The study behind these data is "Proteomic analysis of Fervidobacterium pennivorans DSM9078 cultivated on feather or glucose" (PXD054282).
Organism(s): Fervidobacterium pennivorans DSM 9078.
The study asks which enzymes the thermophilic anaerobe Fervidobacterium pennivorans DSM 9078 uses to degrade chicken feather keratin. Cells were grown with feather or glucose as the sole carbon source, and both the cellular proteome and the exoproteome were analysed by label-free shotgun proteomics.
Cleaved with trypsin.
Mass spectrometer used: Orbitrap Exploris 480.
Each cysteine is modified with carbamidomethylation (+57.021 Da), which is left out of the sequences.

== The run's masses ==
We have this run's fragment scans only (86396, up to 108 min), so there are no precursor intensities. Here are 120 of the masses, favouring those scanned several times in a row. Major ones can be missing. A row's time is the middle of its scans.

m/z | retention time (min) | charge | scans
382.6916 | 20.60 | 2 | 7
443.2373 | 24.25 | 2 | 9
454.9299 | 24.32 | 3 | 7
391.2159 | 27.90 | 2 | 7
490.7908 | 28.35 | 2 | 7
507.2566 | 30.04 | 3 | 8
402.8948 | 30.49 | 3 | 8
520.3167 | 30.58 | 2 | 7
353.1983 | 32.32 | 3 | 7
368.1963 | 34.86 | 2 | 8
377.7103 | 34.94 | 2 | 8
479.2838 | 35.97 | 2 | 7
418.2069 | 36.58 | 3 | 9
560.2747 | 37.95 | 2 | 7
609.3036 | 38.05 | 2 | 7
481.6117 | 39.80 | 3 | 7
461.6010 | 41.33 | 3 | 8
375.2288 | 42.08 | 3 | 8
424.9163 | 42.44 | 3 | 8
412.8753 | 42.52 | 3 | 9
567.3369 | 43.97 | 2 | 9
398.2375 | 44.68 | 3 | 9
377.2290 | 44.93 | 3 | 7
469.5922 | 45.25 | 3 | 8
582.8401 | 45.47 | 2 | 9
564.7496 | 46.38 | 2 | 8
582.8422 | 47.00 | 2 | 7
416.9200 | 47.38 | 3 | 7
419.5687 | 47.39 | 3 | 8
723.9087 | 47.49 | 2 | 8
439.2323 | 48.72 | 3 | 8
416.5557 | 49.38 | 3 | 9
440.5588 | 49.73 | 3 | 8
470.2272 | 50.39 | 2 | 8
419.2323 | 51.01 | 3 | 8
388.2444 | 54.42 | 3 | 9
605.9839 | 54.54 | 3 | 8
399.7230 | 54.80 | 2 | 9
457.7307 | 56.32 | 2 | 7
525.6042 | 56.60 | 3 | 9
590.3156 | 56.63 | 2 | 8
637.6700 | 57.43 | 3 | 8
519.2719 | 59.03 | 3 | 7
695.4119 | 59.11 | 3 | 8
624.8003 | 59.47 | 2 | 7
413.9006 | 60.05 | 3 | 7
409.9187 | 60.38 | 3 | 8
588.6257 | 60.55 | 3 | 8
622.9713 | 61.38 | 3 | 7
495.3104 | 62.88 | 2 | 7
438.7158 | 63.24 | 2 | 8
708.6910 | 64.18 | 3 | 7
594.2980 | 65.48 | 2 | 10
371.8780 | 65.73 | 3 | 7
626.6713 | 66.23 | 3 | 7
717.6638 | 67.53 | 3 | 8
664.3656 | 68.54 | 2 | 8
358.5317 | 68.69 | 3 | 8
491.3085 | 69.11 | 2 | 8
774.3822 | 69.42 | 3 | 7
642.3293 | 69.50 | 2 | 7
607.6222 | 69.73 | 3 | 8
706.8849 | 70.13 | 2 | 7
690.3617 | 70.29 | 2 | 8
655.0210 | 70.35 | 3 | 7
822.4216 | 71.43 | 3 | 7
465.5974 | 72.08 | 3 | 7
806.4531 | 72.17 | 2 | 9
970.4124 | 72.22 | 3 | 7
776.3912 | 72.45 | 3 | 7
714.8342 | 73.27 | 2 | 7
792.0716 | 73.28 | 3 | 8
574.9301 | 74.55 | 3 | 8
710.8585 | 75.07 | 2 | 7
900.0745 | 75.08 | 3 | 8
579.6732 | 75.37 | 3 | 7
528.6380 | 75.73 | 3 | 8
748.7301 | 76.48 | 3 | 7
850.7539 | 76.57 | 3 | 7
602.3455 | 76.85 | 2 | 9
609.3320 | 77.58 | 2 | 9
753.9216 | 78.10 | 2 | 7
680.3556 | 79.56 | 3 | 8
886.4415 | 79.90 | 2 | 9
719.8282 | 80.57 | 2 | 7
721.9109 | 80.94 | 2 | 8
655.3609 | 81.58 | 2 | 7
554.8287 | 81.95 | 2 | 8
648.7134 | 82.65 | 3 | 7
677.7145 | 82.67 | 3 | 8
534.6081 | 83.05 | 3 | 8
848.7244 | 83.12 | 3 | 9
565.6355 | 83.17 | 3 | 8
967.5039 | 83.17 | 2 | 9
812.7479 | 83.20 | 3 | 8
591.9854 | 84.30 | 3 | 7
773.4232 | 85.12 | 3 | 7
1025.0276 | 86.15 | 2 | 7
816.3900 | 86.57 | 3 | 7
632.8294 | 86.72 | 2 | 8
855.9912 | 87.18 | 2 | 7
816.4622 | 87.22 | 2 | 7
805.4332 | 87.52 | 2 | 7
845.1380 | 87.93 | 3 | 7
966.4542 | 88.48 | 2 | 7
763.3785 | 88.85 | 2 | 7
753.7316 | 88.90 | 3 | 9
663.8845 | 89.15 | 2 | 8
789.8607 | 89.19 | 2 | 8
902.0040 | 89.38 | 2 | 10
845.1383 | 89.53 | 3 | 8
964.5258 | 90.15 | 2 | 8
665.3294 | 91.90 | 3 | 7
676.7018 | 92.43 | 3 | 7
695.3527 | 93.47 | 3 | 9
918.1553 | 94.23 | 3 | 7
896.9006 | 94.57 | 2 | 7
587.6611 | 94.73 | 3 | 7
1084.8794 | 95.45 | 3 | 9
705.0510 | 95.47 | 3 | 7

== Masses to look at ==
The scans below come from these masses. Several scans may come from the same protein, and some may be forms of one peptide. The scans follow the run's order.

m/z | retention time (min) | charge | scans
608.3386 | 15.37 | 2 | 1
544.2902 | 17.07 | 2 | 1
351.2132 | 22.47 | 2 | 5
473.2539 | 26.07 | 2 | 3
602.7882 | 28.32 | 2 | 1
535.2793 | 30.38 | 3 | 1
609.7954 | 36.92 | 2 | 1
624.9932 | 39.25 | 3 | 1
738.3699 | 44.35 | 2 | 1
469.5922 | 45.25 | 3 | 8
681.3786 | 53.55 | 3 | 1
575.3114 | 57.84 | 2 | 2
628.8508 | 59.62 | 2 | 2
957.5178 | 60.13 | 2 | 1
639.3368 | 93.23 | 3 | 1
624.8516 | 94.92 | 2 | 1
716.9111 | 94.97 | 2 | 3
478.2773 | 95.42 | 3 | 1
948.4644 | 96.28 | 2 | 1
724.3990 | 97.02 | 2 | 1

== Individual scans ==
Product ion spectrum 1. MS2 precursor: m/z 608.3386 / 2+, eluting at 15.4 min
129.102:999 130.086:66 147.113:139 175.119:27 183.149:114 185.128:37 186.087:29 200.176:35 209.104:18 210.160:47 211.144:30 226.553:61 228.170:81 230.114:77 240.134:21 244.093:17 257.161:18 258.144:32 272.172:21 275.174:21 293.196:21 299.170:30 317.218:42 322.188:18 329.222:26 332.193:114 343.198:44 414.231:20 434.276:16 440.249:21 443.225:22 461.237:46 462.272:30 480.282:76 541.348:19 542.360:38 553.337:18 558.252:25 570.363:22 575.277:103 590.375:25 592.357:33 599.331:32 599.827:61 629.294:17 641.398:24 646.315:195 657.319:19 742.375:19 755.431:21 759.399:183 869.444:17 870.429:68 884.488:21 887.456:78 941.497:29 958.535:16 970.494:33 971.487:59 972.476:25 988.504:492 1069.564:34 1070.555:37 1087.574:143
Fragment annotation: 147.113 is y1+; 275.174 is y2+; 332.193 is y3+; 461.237 is y4+; 575.277 is y5+; 646.315 is y6+; 759.399 is y7+; 887.456 is y8+; 988.504 is y9+; 1087.574 is y10+; 228.170 is b2+; 329.222 is b3+; 570.363 is b5+; 641.398 is b6+; 884.488 is b8+; 941.497 is b9+; 1069.564 is b10+; 129.102 is y1-H2O+; 130.086 is y1-NH3+; 257.161 is y2-H2O+; 258.144 is y2-NH3+; 443.225 is y4-H2O+; 558.252 is y5-NH3+; 629.294 is y6-NH3+; 742.375 is y7-NH3+; 869.444 is y8-H2O+; 870.429 is y8-NH3+; 970.494 is y9-H2O+; 971.487 is y9-NH3+; 1070.555 is y10-NH3+; 210.160 is b2-H2O+; 211.144 is b2-NH3+; 440.249 is b4-NH3+; 553.337 is b5-NH3+; 200.176 is a2+; 599.331 is prec-H2O++; 599.827 is prec-NH3++; 185.128 is int. LA; 186.087 is int. AN; 230.114 is int. TQ; 244.093 is int. NE; 299.170 is int. LAN; 343.198 is int. TQL; 414.231 is int. TQLA
Candidate peptides:
1. KVTQLANEGQK (secure, 99%)

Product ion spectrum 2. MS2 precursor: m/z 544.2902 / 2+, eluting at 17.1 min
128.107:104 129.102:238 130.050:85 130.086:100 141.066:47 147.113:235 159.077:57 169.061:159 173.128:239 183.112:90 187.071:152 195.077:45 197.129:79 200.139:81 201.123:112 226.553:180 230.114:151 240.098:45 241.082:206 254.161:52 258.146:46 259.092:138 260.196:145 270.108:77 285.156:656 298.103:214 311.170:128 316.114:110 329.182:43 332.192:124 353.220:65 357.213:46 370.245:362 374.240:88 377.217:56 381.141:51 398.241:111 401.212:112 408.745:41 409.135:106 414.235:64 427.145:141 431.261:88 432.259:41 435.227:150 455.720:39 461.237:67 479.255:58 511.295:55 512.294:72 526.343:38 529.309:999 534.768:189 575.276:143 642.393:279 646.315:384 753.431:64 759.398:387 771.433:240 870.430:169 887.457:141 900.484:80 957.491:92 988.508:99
Relative to scan 1, the neutral mass is about 128.10 Da lighter. Recurring here: scan 1's y1+, y3+, y4+, y5+, y6+, y7+, y8+ and y9+. Shifted by that mass: scan 1's b3+ to 201.123 (b2+ here).
Fragment annotation: 147.113 is y1+; 332.192 is y3+; 461.237 is y4+; 575.276 is y5+; 646.315 is y6+; 759.398 is y7+; 887.457 is y8+; 988.508 is y9+; 201.123 is b2+; 329.182 is b3+; 129.102 is y1-H2O+; 130.086 is y1-NH3+; 258.146 is y2-NH3+; 870.430 is y8-NH3+; 435.227 is y8-H2O++; 183.112 is b2-H2O+; 311.170 is b3-H2O+; 173.128 is a2+; 414.235 is int. TQLA
Candidate peptides:
1. VTQLANEGQK (secure, 99%)
Probably co-isolated: EGEELPREK (2+), giving 187.071 is b2+; 316.114 is b3+; 432.259 is y3+; 529.309 is y4+; 642.393 is y5+; 771.433 is y6+; 900.484 is y7+

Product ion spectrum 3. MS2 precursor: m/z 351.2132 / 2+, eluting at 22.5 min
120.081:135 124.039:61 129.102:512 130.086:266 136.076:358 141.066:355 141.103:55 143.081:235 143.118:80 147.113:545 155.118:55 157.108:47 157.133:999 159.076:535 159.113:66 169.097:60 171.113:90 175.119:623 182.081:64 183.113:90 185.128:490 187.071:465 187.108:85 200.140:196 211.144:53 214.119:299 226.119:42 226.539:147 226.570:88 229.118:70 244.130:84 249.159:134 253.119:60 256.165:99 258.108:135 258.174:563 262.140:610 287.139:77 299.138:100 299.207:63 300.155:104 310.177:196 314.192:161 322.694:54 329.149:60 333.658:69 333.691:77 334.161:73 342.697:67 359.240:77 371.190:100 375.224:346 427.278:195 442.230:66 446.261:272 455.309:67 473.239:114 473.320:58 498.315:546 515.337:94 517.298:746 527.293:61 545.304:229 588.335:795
Fragment annotation: 147.113 is y1+; 262.140 is y2+; 375.224 is y3+; 446.261 is y4+; 517.298 is y5+; 588.335 is y6+; 185.128 is b2+; 256.165 is b3+; 129.102 is y1-H2O+; 130.086 is y1-NH3+; 244.130 is y2-H2O+; 157.133 is a2+; 342.697 is prec-NH3++; 214.119 is int. AAA; 300.155 is int. ALD; 371.190 is int. AALD
Candidate peptides:
1. LAAALDK (uncertain, 50%)
2. LAAAIDK (uncertain, 50%)

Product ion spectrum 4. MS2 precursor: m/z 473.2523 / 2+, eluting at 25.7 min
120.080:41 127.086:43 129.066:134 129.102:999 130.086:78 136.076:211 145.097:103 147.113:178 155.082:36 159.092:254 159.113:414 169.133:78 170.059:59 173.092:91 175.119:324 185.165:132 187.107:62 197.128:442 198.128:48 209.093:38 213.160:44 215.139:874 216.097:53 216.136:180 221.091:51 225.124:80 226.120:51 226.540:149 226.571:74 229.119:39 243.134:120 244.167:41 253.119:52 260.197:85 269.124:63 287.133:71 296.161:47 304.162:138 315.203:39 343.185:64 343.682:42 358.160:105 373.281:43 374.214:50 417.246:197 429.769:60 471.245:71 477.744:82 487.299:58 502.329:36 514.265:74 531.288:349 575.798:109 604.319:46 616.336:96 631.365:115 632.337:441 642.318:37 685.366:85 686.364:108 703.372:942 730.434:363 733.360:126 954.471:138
Fragment annotation: 175.119 is y1+; 304.162 is y2+; 417.246 is y3+; 531.288 is y4+; 632.337 is y5+; 703.372 is y6+; 243.134 is b2+; 287.133 is y2-NH3+; 514.265 is y4-NH3+; 685.366 is y6-H2O+; 343.185 is y6-H2O++; 225.124 is b2-H2O+; 296.161 is b3-H2O+; 215.139 is a2+
Candidate peptides:
1. EIATNIER (secure, 98%)

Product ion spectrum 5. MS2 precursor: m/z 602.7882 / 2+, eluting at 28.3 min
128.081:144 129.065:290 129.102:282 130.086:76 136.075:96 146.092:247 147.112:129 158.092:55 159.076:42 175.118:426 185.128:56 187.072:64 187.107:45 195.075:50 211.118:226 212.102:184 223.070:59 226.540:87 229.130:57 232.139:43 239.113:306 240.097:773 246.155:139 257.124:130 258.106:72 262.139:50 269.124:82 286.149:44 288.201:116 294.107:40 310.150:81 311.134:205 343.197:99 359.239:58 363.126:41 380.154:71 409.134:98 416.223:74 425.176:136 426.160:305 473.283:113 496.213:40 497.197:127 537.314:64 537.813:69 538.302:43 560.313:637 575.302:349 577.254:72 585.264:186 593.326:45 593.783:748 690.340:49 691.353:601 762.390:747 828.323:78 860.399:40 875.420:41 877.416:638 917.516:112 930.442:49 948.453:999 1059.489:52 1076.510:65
Fragment annotation: 175.118 is y1+; 246.155 is y2+; 359.239 is y3+; 473.283 is y4+; 560.313 is y5+; 691.353 is y6+; 762.390 is y7+; 877.416 is y8+; 948.453 is y9+; 1076.510 is y10+; 257.124 is b2+; 158.092 is y1-NH3+; 930.442 is y9-H2O+; 1059.489 is y10-NH3+; 239.113 is b2-H2O+; 240.097 is b2-NH3+; 310.150 is b3-H2O+; 311.134 is b3-NH3+; 425.176 is b4-H2O+; 426.160 is b4-NH3+; 496.213 is b5-H2O+; 497.197 is b5-NH3+; 828.323 is b8-H2O+; 229.130 is a2+; 593.783 is prec-H2O++; 159.076 is int. AD-CO; 185.128 is int. IA; 187.072 is int. AD; 258.106 is int. ADA
Candidate peptides:
1. QQADAMSNIAR (secure, 99%)

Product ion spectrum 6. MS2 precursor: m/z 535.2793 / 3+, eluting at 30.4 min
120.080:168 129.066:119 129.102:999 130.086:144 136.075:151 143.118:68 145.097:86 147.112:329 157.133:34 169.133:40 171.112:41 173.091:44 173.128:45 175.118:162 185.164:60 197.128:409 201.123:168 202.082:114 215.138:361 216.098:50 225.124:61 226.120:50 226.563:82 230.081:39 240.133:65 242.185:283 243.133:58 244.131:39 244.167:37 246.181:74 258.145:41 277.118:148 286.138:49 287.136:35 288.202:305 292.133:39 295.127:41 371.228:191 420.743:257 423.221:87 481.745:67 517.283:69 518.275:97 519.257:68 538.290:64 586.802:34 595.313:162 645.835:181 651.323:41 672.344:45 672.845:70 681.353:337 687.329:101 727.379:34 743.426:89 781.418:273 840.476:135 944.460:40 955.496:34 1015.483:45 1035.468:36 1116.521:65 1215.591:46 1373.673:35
Fragment annotation: 147.112 is y1+; 246.181 is y2+; 481.745 is y8++; 538.290 is y9++; 595.313 is y10++; 645.835 is y11++; 681.353 is y12++; 243.133 is b2+; 129.102 is y1-H2O+; 130.086 is y1-NH3+; 586.802 is y10-NH3++; 672.344 is y12-H2O++; 672.845 is y12-NH3++; 225.124 is b2-H2O+; 215.138 is a2+; 287.136 is int. ATN
Candidate peptides:
1. EIATNIERDSQTVK (secure, 99%)

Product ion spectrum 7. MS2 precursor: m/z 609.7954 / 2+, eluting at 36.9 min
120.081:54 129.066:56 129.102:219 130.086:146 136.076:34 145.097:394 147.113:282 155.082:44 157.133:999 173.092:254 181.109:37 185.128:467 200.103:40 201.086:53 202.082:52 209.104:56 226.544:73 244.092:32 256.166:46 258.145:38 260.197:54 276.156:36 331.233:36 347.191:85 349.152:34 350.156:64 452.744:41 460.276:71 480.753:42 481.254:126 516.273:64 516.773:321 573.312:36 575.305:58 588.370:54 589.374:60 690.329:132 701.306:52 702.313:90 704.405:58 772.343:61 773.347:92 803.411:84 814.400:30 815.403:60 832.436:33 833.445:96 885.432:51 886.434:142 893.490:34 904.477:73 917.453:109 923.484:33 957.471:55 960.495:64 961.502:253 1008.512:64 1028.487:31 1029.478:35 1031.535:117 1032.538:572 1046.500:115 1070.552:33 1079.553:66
Fragment annotation: 147.113 is y1+; 276.156 is y2+; 347.191 is y3+; 460.276 is y4+; 575.305 is y5+; 690.329 is y6+; 803.411 is y7+; 917.453 is y8+; 1046.500 is y9+; 173.092 is b2+; 129.102 is y1-H2O+; 130.086 is y1-NH3+; 258.145 is y2-H2O+; 1028.487 is y9-H2O+; 1029.478 is y9-NH3+; 155.082 is b2-H2O+; 145.097 is a2+
Candidate peptides:
1. TAENLDDIAEK (secure, 99%)

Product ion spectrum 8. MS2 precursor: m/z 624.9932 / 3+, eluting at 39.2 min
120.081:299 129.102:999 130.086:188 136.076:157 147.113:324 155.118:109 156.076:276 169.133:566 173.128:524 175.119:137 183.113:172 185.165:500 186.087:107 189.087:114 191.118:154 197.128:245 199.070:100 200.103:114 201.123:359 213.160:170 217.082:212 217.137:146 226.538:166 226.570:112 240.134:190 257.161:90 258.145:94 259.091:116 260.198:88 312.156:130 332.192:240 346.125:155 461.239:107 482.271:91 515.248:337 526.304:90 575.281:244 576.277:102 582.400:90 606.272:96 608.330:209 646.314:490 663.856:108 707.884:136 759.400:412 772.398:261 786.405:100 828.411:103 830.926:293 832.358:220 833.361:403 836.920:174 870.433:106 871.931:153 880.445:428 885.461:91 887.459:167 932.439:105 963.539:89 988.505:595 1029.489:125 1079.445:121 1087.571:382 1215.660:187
Compared with scan 1, this peptide measures about 657.30 Da heavier. Recurring here: scan 1's y3+, y4+, y5+, y6+, y7+, y8+, y9+ and y10+. Moved by the same mass: that scan's b2+ to 885.461 (b8+ here).
Fragment annotation: 147.113 is y1+; 332.192 is y3+; 461.239 is y4+; 575.281 is y5+; 646.314 is y6+; 759.400 is y7+; 887.459 is y8+; 988.505 is y9+; 1087.571 is y10+; 1215.660 is y11+; 608.330 is y11++; 707.884 is y13++; 772.398 is y14++; 836.920 is y15++; 880.445 is y16++; 201.123 is b2+; 786.405 is b7+; 885.461 is b8+; 129.102 is y1-H2O+; 130.086 is y1-NH3+; 257.161 is y2-H2O+; 258.145 is y2-NH3+; 870.433 is y8-NH3+; 663.856 is y12-NH3++; 828.411 is y15-NH3++; 871.931 is y16-NH3++; 183.113 is b2-H2O+; 312.156 is b3-H2O+; 173.128 is a2+; 186.087 is int. AN; 189.087 is int. SE-CO; 199.070 is int. SE-H2O; 200.103 is int. AQ; 217.082 is int. SE; 259.091 is int. EE; 346.125 is int. SEE
Candidate peptides:
1. LSEEAQKVTQLANEGQK (secure, 99%)

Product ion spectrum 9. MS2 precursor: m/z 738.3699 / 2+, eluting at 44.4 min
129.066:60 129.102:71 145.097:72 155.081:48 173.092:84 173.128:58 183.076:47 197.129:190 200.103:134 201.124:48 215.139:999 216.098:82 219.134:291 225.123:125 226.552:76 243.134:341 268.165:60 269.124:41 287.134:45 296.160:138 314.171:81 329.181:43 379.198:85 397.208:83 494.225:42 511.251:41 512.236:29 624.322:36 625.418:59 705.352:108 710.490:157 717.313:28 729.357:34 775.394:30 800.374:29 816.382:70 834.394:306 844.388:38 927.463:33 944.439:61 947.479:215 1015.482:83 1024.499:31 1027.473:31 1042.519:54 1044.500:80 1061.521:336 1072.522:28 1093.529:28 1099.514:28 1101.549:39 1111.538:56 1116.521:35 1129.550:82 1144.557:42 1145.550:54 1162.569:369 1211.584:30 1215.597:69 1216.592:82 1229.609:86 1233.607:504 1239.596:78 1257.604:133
Against scan 4, this peptide measures about 530.24 Da heavier. The peaks in common include scan 4's b2+. Shifted by that mass: that scan's y1+ to 705.352 (y6+ here), y2+ to 834.394 (y7+ here), y3+ to 947.479 (y8+ here), y4+ to 1061.521 (y9+ here), y5+ to 1162.569 (y10+ here).
Fragment annotation: 219.134 is y2+; 705.352 is y6+; 834.394 is y7+; 947.479 is y8+; 1061.521 is y9+; 1162.569 is y10+; 1233.607 is y11+; 243.134 is b2+; 314.171 is b3+; 1042.519 is b9+; 1129.550 is b10+; 1257.604 is b11+; 201.124 is y2-H2O+; 329.181 is y3-H2O+; 816.382 is y7-H2O+; 1044.500 is y9-NH3+; 1144.557 is y10-H2O+; 1145.550 is y10-NH3+; 1215.597 is y11-H2O+; 225.123 is b2-H2O+; 296.160 is b3-H2O+; 397.208 is b4-H2O+; 511.251 is b5-H2O+; 512.236 is b5-NH3+; 1024.499 is b9-H2O+; 1111.538 is b10-H2O+; 1239.596 is b11-H2O+; 215.139 is a2+; 1101.549 is a10+; 1229.609 is a11+; 145.097 is int. AT-CO; 155.081 is int. AT-H2O; 173.092 is int. AT; 216.098 is int. TN; 269.124 is int. ATN-H2O; 287.134 is int. ATN; 1216.592 is y11-H2O+ iso1
Candidate peptides:
1. EIATNIERDSQTV (secure, 99%)

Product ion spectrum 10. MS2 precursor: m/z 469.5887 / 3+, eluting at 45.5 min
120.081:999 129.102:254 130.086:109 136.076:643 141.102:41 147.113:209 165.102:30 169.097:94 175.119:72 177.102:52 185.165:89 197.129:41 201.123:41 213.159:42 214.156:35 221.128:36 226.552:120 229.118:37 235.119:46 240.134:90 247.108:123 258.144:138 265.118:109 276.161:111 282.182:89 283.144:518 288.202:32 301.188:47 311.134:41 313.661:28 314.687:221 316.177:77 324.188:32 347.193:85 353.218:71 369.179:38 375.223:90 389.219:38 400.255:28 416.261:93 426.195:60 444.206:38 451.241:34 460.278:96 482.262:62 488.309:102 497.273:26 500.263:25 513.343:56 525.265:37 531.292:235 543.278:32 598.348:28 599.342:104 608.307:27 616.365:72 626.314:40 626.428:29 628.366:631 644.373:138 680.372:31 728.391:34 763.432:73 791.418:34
Fragment annotation: 147.113 is y1+; 375.223 is y3+; 488.309 is y4+; 616.365 is y5+; 763.432 is y6+; 258.144 is b2+; 444.206 is b4+; 543.278 is b5+; 129.102 is y1-H2O+; 130.086 is y1-NH3+; 598.348 is y5-H2O+; 599.342 is y5-NH3+; 240.134 is b2-H2O+; 426.195 is b4-H2O+; 525.265 is b5-H2O+; 626.314 is b6-H2O+; 313.661 is b6-H2O++; 301.188 is a3+; 389.219 is int. FQI; 120.081 is Imm-F
Candidate peptides:
1. EKADVTFQIVEK (secure, 99%)

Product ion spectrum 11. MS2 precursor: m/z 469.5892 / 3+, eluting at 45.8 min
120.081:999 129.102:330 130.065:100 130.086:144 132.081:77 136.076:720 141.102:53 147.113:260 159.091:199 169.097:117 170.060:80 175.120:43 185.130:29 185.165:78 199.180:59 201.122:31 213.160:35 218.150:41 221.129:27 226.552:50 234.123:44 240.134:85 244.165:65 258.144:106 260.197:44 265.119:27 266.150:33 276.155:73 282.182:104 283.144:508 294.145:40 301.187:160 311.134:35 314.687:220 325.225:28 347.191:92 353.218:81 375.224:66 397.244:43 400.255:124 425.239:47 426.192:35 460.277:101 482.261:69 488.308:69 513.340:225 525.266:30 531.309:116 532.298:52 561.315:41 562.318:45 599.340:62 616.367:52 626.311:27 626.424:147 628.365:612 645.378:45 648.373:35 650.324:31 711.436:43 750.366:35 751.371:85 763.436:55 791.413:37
The same precursor as scan 10 and at about the same time. Shared peaks include that scan's b2+, y1+, y3+, y4+, y5+ and y6+.
Fragment annotation: 147.113 is y1+; 276.155 is y2+; 375.224 is y3+; 488.308 is y4+; 616.367 is y5+; 763.436 is y6+; 258.144 is b2+; 129.102 is y1-H2O+; 130.086 is y1-NH3+; 130.065 is y2-NH3++; 599.340 is y5-NH3+; 240.134 is b2-H2O+; 525.266 is b5-H2O+; 626.311 is b6-H2O+; 301.187 is a3+; 120.081 is Imm-F
Candidate peptides:
1. EKADVTFQIVEK (secure, 99%)

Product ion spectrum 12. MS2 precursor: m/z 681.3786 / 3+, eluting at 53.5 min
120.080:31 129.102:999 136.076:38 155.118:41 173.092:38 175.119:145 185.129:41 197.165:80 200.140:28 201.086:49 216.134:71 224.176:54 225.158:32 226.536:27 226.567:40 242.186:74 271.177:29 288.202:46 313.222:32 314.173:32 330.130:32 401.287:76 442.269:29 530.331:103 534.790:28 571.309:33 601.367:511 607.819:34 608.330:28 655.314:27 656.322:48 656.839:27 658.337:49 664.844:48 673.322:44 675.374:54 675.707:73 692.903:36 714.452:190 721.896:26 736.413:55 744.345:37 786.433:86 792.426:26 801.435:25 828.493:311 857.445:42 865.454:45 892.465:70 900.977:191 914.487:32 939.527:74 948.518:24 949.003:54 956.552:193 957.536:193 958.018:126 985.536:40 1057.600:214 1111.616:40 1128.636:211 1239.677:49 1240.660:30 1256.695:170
Fragment annotation: 175.119 is y1+; 288.202 is y2+; 401.287 is y3+; 530.331 is y4+; 601.367 is y5+; 714.452 is y6+; 828.493 is y7+; 956.552 is y8+; 1057.600 is y9+; 1128.636 is y10+; 1256.695 is y11+; 692.903 is y12++; 736.413 is y13++; 865.454 is y15++; 900.977 is y16++; 242.186 is b2+; 313.222 is b3+; 442.269 is b4+; 571.309 is b5+; 658.337 is b6+; 786.433 is b7+; 914.487 is b8+; 985.536 is b9+; 607.819 is b11++; 664.844 is b12++; 271.177 is y2-NH3+; 939.527 is y8-NH3+; 1111.616 is y10-NH3+; 1239.677 is y11-NH3+; 792.426 is y14-NH3++; 892.465 is y16-NH3++; 948.518 is y17-H2O++; 949.003 is y17-NH3++; 224.176 is b2-H2O+; 225.158 is b2-NH3+; 534.790 is b10-H2O++; 957.536 is a9+; 675.374 is prec-H2O+++; 675.707 is prec-NH3+++; 173.092 is int. AT; 185.129 is int. LA; 201.086 is int. AE; 216.134 is int. SK; 314.173 is int. LAE; 330.130 is int. AEE
Candidate peptides:
1. KLAEESKQATQNIAEILR (secure, 99%)

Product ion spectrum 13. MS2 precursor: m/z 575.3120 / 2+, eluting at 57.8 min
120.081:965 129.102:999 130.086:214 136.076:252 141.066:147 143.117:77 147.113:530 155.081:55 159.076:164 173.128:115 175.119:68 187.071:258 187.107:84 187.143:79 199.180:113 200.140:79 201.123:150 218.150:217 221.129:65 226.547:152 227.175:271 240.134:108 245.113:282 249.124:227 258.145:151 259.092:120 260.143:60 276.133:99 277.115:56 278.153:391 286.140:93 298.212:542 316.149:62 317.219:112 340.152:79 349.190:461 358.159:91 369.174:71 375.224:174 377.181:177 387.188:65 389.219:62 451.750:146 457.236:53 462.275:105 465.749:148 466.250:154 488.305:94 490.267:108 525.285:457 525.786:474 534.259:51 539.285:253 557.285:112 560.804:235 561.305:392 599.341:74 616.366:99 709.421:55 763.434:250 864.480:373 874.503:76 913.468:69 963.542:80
Compared with scan 10, this peptide measures about 257.13 Da lighter. Shared peaks include scan 10's y1+, y3+, y4+, y5+ and y6+. Shifted by that mass: that scan's b4+ to 187.071 (b2+ here), b5+ to 286.140 (b3+ here).
Fragment annotation: 147.113 is y1+; 375.224 is y3+; 488.305 is y4+; 616.366 is y5+; 763.434 is y6+; 864.480 is y7+; 963.542 is y8+; 187.071 is b2+; 286.140 is b3+; 387.188 is b4+; 534.259 is b5+; 129.102 is y1-H2O+; 130.086 is y1-NH3+; 599.341 is y5-NH3+; 369.174 is b4-H2O+; 159.076 is a2+; 258.145 is a3+; 316.149 is int. DVT; 377.181 is int. TFQ; 389.219 is int. FQI; 490.267 is int. TFQI; 120.081 is Imm-F
Candidate peptides:
1. ADVTFQIVEK (secure, 99%)

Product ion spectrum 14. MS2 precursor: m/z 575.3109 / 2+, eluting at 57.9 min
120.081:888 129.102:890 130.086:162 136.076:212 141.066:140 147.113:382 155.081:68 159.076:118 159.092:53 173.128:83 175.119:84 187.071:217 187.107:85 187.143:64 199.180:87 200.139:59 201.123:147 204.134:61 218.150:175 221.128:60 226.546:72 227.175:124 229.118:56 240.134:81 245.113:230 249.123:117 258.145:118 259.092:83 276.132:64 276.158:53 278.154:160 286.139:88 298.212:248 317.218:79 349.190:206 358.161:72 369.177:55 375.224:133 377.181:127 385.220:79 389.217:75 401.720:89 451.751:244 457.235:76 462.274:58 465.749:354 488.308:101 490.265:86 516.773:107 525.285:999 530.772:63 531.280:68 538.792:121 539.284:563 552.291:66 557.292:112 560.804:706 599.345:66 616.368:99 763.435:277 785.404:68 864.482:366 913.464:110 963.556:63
Same precursor as scan 13 and at about the same time. Recurring here: scan 13's b3+, y1+, y3+, y4+, y5+, y6+, y7+ and y8+.
Fragment annotation: 147.113 is y1+; 276.158 is y2+; 375.224 is y3+; 488.308 is y4+; 616.368 is y5+; 763.435 is y6+; 864.482 is y7+; 963.556 is y8+; 187.071 is b2+; 286.139 is b3+; 129.102 is y1-H2O+; 130.086 is y1-NH3+; 599.345 is y5-NH3+; 531.280 is y9-NH3++; 369.177 is b4-H2O+; 159.076 is a2+; 258.145 is a3+; 377.181 is int. TFQ; 389.217 is int. FQI; 490.265 is int. TFQI; 120.081 is Imm-F
Candidate peptides:
1. ADVTFQIVEK (secure, 99%)

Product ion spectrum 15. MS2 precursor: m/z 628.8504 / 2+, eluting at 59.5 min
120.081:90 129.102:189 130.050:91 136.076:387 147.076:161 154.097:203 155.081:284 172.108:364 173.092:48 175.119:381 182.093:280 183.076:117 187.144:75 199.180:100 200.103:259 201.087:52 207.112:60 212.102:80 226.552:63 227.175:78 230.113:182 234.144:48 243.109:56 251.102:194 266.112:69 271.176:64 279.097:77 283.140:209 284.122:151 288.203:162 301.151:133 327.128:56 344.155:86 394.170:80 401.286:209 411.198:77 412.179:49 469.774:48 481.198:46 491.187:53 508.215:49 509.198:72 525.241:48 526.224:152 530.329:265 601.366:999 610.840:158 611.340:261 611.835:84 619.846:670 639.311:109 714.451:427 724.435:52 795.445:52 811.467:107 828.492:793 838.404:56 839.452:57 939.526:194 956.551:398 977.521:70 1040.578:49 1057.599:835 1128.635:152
Against scan 12, this peptide measures about 785.43 Da lighter. Shared peaks include scan 12's y3+, y4+, y5+, y6+, y7+, y8+, y9+ and y10+. Moved by the same mass: scan 12's b9+ to 200.103 (b2+ here).
Fragment annotation: 175.119 is y1+; 288.203 is y2+; 401.286 is y3+; 530.329 is y4+; 601.366 is y5+; 714.451 is y6+; 828.492 is y7+; 956.551 is y8+; 1057.599 is y9+; 1128.635 is y10+; 200.103 is b2+; 301.151 is b3+; 271.176 is y2-NH3+; 811.467 is y7-NH3+; 939.526 is y8-NH3+; 469.774 is y8-H2O++; 1040.578 is y9-NH3+; 182.093 is b2-H2O+; 183.076 is b2-NH3+; 283.140 is b3-H2O+; 284.122 is b3-NH3+; 411.198 is b4-H2O+; 412.179 is b4-NH3+; 525.241 is b5-H2O+; 526.224 is b5-NH3+; 639.311 is b6-NH3+; 838.404 is b8-H2O+; 172.108 is a2+; 619.846 is prec-H2O++; 155.081 is int. AT-H2O; 173.092 is int. AT; 199.180 is int. IL-CO; 201.087 is int. AE; 212.102 is int. TQ-H2O; 227.175 is int. IL; 230.113 is int. TQ; 243.109 is int. QN; 344.155 is int. TQN
Candidate peptides:
1. QATQNIAEILR (secure, 99%)

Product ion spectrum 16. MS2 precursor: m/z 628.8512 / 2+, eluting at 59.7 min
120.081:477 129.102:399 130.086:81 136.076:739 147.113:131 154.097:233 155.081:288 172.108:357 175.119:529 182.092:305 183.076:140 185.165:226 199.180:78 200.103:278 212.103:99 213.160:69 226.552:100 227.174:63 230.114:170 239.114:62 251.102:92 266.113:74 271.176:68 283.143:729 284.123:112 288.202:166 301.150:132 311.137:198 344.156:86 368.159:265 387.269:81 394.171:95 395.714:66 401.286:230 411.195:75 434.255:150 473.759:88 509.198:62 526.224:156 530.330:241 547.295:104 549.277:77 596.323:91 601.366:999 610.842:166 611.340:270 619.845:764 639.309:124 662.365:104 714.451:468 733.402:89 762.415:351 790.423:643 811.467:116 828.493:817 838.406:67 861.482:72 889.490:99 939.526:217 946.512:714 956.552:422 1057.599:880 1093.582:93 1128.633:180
Same precursor as scan 15 and at about the same time. Recurring here: scan 15's y3+, y4+, y5+, y6+, y7+, y8+, y9+ and y10+.
Fragment annotation: 175.119 is y1+; 288.202 is y2+; 401.286 is y3+; 530.330 is y4+; 601.366 is y5+; 714.451 is y6+; 828.493 is y7+; 956.552 is y8+; 1057.599 is y9+; 1128.633 is y10+; 200.103 is b2+; 301.150 is b3+; 271.176 is y2-NH3+; 811.467 is y7-NH3+; 939.526 is y8-NH3+; 182.092 is b2-H2O+; 183.076 is b2-NH3+; 283.143 is b3-H2O+; 284.123 is b3-NH3+; 411.195 is b4-H2O+; 526.224 is b5-NH3+; 639.309 is b6-NH3+; 838.406 is b8-H2O+; 172.108 is a2+; 619.845 is prec-H2O++; 199.180 is int. IL-CO; 212.103 is int. TQ-H2O; 227.174 is int. IL; 230.114 is int. TQ; 344.156 is int. TQN
Candidate peptides:
1. QATQNIAEILR (secure, 99%)

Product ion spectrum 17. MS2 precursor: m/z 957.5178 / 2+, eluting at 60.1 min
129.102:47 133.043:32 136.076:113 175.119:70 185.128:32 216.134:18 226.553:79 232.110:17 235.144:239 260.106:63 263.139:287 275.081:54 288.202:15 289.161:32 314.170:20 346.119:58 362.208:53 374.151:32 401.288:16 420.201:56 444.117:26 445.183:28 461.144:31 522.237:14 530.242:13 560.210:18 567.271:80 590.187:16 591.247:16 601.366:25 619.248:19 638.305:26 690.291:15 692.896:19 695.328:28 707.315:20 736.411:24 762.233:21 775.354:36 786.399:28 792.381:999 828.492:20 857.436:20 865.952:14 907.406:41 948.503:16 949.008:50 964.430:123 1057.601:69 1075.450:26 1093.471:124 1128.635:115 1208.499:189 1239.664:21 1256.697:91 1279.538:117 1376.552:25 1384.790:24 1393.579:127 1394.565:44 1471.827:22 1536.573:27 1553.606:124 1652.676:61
Compared with scan 12, this peptide measures about 128.09 Da lighter. Recurring here: scan 12's y3+, y5+, y7+, y9+, y10+, y11+, y12++ and y13++. Moved by the same mass: that scan's b3+ to 185.128 (b2+ here), b4+ to 314.170 (b3+ here), b6+ to 530.242 (b5+ here), b8+ to 786.399 (b7+ here), b9+ to 857.436 (b8+ here).
Fragment annotation: 175.119 is y1+; 288.202 is y2+; 401.288 is y3+; 601.366 is y5+; 828.492 is y7+; 1057.601 is y9+; 1128.635 is y10+; 1256.697 is y11+; 1384.790 is y12+; 692.896 is y12++; 1471.827 is y13+; 736.411 is y13++; 185.128 is b2+; 314.170 is b3+; 530.242 is b5+; 786.399 is b7+; 857.436 is b8+; 1239.664 is y11-NH3+; 948.503 is prec-H2O++; 949.008 is prec-NH3++
Candidate peptides:
1. LAEESKQATQNIAEILR (secure, 99%)
Probably co-isolated: YVVCNADEGDPGAFMNR (2+), giving 263.139 is b2+; 289.161 is y2+; 362.208 is b3+; 420.201 is y3+; 522.237 is b4+; 567.271 is y4+; 638.305 is y5+; 695.328 is y6+; 707.315 is b6+; 792.381 is y7+; 907.406 is y8+; 964.430 is y9+; 1093.471 is y10+; 1208.499 is y11+; 1279.538 is y12+; 1393.579 is y13+; 1553.606 is y14+; 1652.676 is y15+

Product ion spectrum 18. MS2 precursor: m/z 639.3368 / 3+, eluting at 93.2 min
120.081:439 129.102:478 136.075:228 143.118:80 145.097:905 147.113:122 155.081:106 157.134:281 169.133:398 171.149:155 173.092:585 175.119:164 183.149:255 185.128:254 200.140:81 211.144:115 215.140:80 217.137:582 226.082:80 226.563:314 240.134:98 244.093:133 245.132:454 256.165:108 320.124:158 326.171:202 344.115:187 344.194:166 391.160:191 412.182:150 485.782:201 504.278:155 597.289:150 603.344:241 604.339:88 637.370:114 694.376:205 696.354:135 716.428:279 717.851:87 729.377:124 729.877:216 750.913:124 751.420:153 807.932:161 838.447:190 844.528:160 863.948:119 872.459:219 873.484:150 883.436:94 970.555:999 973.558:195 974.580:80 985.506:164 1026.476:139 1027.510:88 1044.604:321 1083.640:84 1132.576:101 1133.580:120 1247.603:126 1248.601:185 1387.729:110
Relative to scan 7, this peptide measures about 697.41 Da heavier. The peaks in common include scan 7's b2+. Moved by the same mass: that scan's y1+ to 844.528 (y7+ here), y2+ to 973.558 (y8+ here), y3+ to 1044.604 (y9+ here), y6+ to 1387.729 (y12+ here).
Fragment annotation: 175.119 is y1+; 504.278 is y4+; 603.344 is y5+; 716.428 is y6+; 844.528 is y7+; 973.558 is y8+; 1044.604 is y9+; 1387.729 is y12+; 694.376 is y12++; 750.913 is y13++; 807.932 is y14++; 872.459 is y15++; 173.092 is b2+; 863.948 is y15-NH3++; 155.081 is b2-H2O+; 145.097 is a2+; 751.420 is y13++ iso1
Candidate peptides:
1. TAENLDDIAEKLVETVR (secure, 99%)

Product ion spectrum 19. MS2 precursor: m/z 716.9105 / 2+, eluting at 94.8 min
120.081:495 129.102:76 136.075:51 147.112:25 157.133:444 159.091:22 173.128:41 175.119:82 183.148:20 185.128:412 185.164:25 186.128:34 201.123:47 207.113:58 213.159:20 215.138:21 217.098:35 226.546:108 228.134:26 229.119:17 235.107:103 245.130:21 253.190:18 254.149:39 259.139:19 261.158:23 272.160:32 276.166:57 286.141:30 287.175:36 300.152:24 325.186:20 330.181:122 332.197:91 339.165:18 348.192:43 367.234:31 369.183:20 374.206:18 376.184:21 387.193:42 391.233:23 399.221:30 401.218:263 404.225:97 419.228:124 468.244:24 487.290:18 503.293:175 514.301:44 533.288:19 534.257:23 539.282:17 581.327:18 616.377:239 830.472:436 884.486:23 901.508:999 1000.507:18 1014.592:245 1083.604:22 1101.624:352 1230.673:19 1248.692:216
Fragment annotation: 175.119 is y1+; 276.166 is y2+; 404.225 is y3+; 503.293 is y4+; 616.377 is y5+; 830.472 is y7+; 901.508 is y8+; 1014.592 is y9+; 1101.624 is y10+; 1248.692 is y11+; 185.128 is b2+; 332.197 is b3+; 419.228 is b4+; 259.139 is y2-NH3+; 884.486 is y8-NH3+; 1230.673 is y11-H2O+; 401.218 is b4-H2O+; 514.301 is b5-H2O+; 157.133 is a2+; 391.233 is a4+; 173.128 is int. SI-CO; 185.164 is int. VI-CO; 201.123 is int. SI; 207.113 is int. FS-CO; 213.159 is int. VI; 217.098 is int. FS-H2O; 228.134 is int. VQ; 235.107 is int. FS; 254.149 is int. SIA-H2O; 261.158 is int. IF; 272.160 is int. SIA; 286.141 is int. ADV; 300.152 is int. IAD; 330.181 is int. IFS-H2O; 348.192 is int. IFS; 399.221 is int. IADV; 120.081 is Imm-F
Candidate peptides:
1. AIFSIADVIVQTR (secure, 99%)

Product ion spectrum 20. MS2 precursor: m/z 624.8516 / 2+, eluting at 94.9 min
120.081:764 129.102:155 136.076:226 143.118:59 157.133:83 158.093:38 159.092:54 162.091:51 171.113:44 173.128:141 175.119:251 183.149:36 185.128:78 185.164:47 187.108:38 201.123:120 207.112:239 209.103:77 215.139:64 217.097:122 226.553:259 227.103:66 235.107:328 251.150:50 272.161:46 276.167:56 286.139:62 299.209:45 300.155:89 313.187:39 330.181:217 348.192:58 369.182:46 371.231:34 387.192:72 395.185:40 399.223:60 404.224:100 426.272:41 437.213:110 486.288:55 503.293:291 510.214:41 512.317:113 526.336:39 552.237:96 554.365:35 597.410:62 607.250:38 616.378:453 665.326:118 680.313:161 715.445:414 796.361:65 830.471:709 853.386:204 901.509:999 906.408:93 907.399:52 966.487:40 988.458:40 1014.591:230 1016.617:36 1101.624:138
Relative to scan 19, this peptide measures about 184.12 Da lighter. Recurring here: scan 19's y2+, y3+, y4+, y5+, y7+, y8+, y9+ and y10+. Shifted by that mass: that scan's b4+ to 235.107 (b2+ here).
Fragment annotation: 175.119 is y1+; 276.167 is y2+; 404.224 is y3+; 503.293 is y4+; 616.378 is y5+; 715.445 is y6+; 830.471 is y7+; 901.509 is y8+; 1014.591 is y9+; 1101.624 is y10+; 235.107 is b2+; 348.192 is b3+; 158.093 is y1-NH3+; 217.097 is b2-H2O+; 330.181 is b3-H2O+; 207.112 is a2+; 157.133 is int. IA-CO; 173.128 is int. SI-CO; 185.128 is int. IA; 201.123 is int. SI; 272.161 is int. SIA; 286.139 is int. ADV; 300.155 is int. IAD; 399.223 is int. IADV; 120.081 is Imm-F
Candidate peptides:
1. FSIADVIVQTR (secure, 99%)

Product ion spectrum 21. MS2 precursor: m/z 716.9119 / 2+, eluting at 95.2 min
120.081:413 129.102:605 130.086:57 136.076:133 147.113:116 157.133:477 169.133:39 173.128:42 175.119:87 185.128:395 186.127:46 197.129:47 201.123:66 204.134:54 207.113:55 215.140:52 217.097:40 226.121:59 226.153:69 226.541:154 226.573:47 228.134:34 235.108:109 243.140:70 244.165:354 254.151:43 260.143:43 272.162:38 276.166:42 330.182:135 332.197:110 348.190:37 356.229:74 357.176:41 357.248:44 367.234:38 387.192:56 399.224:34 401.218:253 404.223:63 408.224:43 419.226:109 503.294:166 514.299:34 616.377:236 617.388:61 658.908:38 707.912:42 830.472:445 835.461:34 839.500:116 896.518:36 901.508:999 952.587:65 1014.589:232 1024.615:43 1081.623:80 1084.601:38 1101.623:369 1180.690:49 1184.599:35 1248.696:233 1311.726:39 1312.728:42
Same precursor as scan 19 and at about the same time. Recurring here: scan 19's y3+, y4+, y5+, y7+, y8+, y9+, y10+ and y11+.
Fragment annotation: 175.119 is y1+; 276.166 is y2+; 404.223 is y3+; 503.294 is y4+; 616.377 is y5+; 830.472 is y7+; 901.508 is y8+; 1014.589 is y9+; 1101.623 is y10+; 1248.696 is y11+; 185.128 is b2+; 332.197 is b3+; 419.226 is b4+; 1084.601 is y10-NH3+; 401.218 is b4-H2O+; 514.299 is b5-H2O+; 157.133 is a2+; 707.912 is prec-H2O++; 173.128 is int. SI-CO; 201.123 is int. SI; 207.113 is int. FS-CO; 217.097 is int. FS-H2O; 228.134 is int. VQ; 235.108 is int. FS; 254.151 is int. SIA-H2O; 272.162 is int. SIA; 330.182 is int. IFS-H2O; 348.190 is int. IFS; 399.224 is int. IADV; 120.081 is Imm-F
Candidate peptides:
1. AIFSIADVIVQTR (secure, 99%)

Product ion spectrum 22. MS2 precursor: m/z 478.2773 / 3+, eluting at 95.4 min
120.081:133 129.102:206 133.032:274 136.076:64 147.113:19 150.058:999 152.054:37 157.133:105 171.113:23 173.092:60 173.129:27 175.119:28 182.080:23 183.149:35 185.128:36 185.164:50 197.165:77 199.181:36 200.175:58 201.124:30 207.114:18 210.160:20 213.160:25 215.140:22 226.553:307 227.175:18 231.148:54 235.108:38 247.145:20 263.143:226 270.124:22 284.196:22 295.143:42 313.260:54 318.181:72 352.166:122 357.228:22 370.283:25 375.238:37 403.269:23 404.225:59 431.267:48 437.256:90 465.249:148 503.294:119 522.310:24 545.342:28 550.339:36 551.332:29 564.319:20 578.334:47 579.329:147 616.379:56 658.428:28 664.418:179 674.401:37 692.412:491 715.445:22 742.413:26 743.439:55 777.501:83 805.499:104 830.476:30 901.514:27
The same neutral mass as scan 21, at another charge and at about the same time. Shared peaks include scan 21's b2+, y1+, y3+, y4+, y5+, y7+ and y8+.
Fragment annotation: 175.119 is y1+; 404.225 is y3+; 503.294 is y4+; 616.379 is y5+; 715.445 is y6+; 830.476 is y7+; 901.514 is y8+; 185.128 is b2+; 157.133 is a2+; 120.081 is Imm-F
Candidate peptides:
1. AIFSIADVIVQTR (probable, 90%)

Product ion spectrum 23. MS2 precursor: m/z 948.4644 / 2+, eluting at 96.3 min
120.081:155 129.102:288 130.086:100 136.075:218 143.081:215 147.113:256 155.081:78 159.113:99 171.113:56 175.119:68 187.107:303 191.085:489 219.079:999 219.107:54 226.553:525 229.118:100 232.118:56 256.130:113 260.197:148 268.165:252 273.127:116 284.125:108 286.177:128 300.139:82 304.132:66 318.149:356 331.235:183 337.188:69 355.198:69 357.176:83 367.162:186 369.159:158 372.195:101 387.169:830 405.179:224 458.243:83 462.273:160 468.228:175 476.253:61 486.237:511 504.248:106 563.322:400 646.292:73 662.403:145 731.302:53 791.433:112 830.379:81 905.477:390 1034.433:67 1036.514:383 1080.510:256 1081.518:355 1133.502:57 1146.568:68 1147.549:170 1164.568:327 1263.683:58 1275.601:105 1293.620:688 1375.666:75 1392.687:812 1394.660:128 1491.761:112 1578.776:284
Fragment annotation: 147.113 is y1+; 260.197 is y2+; 331.235 is y3+; 462.273 is y4+; 563.322 is y5+; 791.433 is y7+; 905.477 is y8+; 1036.514 is y9+; 1164.568 is y10+; 1293.620 is y11+; 1392.687 is y12+; 1491.761 is y13+; 1578.776 is y14+; 219.079 is b2+; 318.149 is b3+; 405.179 is b4+; 504.248 is b5+; 129.102 is y1-H2O+; 130.086 is y1-NH3+; 1146.568 is y10-H2O+; 1147.549 is y10-NH3+; 1275.601 is y11-H2O+; 1375.666 is y12-NH3+; 300.139 is b3-H2O+; 387.169 is b4-H2O+; 486.237 is b5-H2O+; 191.085 is a2+; 476.253 is a5+; 159.113 is int. VS-CO; 187.107 is int. VS; 229.118 is int. VE; 268.165 is int. VSV-H2O; 286.177 is int. VSV; 304.132 is int. TMA; 357.176 is int. VEQ
Candidate peptides:
1. SMVSVVEQMNEVTMAIK (secure, 99%)

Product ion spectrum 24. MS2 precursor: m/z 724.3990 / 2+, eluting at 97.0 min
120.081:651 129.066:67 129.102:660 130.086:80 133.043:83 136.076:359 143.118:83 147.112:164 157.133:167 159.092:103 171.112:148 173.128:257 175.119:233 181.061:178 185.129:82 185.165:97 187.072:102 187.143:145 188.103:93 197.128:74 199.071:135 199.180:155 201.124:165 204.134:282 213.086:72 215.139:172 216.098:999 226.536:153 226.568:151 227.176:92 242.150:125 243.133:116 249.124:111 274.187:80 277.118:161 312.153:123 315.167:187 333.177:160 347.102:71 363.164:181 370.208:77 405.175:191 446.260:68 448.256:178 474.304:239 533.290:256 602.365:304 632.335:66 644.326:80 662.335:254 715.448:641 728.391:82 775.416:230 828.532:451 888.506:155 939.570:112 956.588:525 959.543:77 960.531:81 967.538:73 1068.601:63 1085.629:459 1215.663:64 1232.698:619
Fragment annotation: 175.119 is y1+; 274.187 is y2+; 474.304 is y4+; 602.365 is y5+; 715.448 is y6+; 828.532 is y7+; 956.588 is y8+; 1085.629 is y9+; 1232.698 is y10+; 216.098 is b2+; 363.164 is b3+; 939.570 is y8-NH3+; 1068.601 is y9-NH3+; 1215.663 is y10-NH3+; 199.071 is b2-NH3+; 188.103 is a2+; 173.128 is int. SI-CO; 199.180 is int. IL-CO; 201.124 is int. SI; 227.176 is int. IL; 242.150 is int. QI; 249.124 is int. FE-CO; 277.118 is int. FE; 405.175 is int. QFE; 120.081 is Imm-F
Candidate peptides:
1. SQFEQILQSIVR (secure, 99%)

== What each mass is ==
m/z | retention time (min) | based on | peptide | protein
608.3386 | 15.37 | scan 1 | KVTQLANEGQK | Methyl-accepting chemotaxis protein (H9UA26)
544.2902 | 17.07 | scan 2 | VTQLANEGQK | Methyl-accepting chemotaxis protein (H9UA26)
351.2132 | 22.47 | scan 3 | LAAALDK (I or L uncertain) | Methyl-accepting chemotaxis protein (H9UA26)
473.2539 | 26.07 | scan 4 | EIATNIER | Methyl-accepting chemotaxis protein (H9UA26)
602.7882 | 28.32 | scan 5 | QQADAMSNIAR | Methyl-accepting chemotaxis protein (H9UA26)
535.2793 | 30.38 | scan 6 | EIATNIERDSQTVK | Methyl-accepting chemotaxis protein (H9UA26)
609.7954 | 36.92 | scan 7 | TAENLDDIAEK | Methyl-accepting chemotaxis protein (H9UA26)
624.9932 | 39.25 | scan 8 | LSEEAQKVTQLANEGQK | Methyl-accepting chemotaxis protein (H9UA26)
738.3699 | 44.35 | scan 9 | EIATNIERDSQTV | Methyl-accepting chemotaxis protein (H9UA26)
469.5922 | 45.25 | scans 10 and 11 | EKADVTFQIVEK | Methyl-accepting chemotaxis protein (H9UA26)
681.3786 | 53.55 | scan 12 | KLAEESKQATQNIAEILR | Methyl-accepting chemotaxis protein (H9UA26)
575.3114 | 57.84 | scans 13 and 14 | ADVTFQIVEK | Methyl-accepting chemotaxis protein (H9UA26)
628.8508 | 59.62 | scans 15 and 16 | QATQNIAEILR | Methyl-accepting chemotaxis protein (H9UA26)
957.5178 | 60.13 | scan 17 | LAEESKQATQNIAEILR | Methyl-accepting chemotaxis protein (H9UA26)
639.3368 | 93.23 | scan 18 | TAENLDDIAEKLVETVR | Methyl-accepting chemotaxis protein (H9UA26)
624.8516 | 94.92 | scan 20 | FSIADVIVQTR | Methyl-accepting chemotaxis protein (H9UA26)
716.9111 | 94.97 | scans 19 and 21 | AIFSIADVIVQTR | Methyl-accepting chemotaxis protein (H9UA26)
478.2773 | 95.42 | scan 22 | AIFSIADVIVQTR | Methyl-accepting chemotaxis protein (H9UA26)
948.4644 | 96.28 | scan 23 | SMVSVVEQMNEVTMAIK | Methyl-accepting chemotaxis protein (H9UA26)
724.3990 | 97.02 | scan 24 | SQFEQILQSIVR | Methyl-accepting chemotaxis protein (H9UA26)

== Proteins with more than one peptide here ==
- Scans 1, 2, 3, 4, 5, 6, 7, 8, 9, 10, 11, 12, 13, 14, 15, 16, 17, 18, 19, 20, 21, 22, 23 and 24: 19 peptides of Methyl-accepting chemotaxis protein (Ferpe_0218, H9UA26). These scans cover residues 340-346, 353-366, 428-469, 521-538, 570-581 and 613-657 of its 661 residues.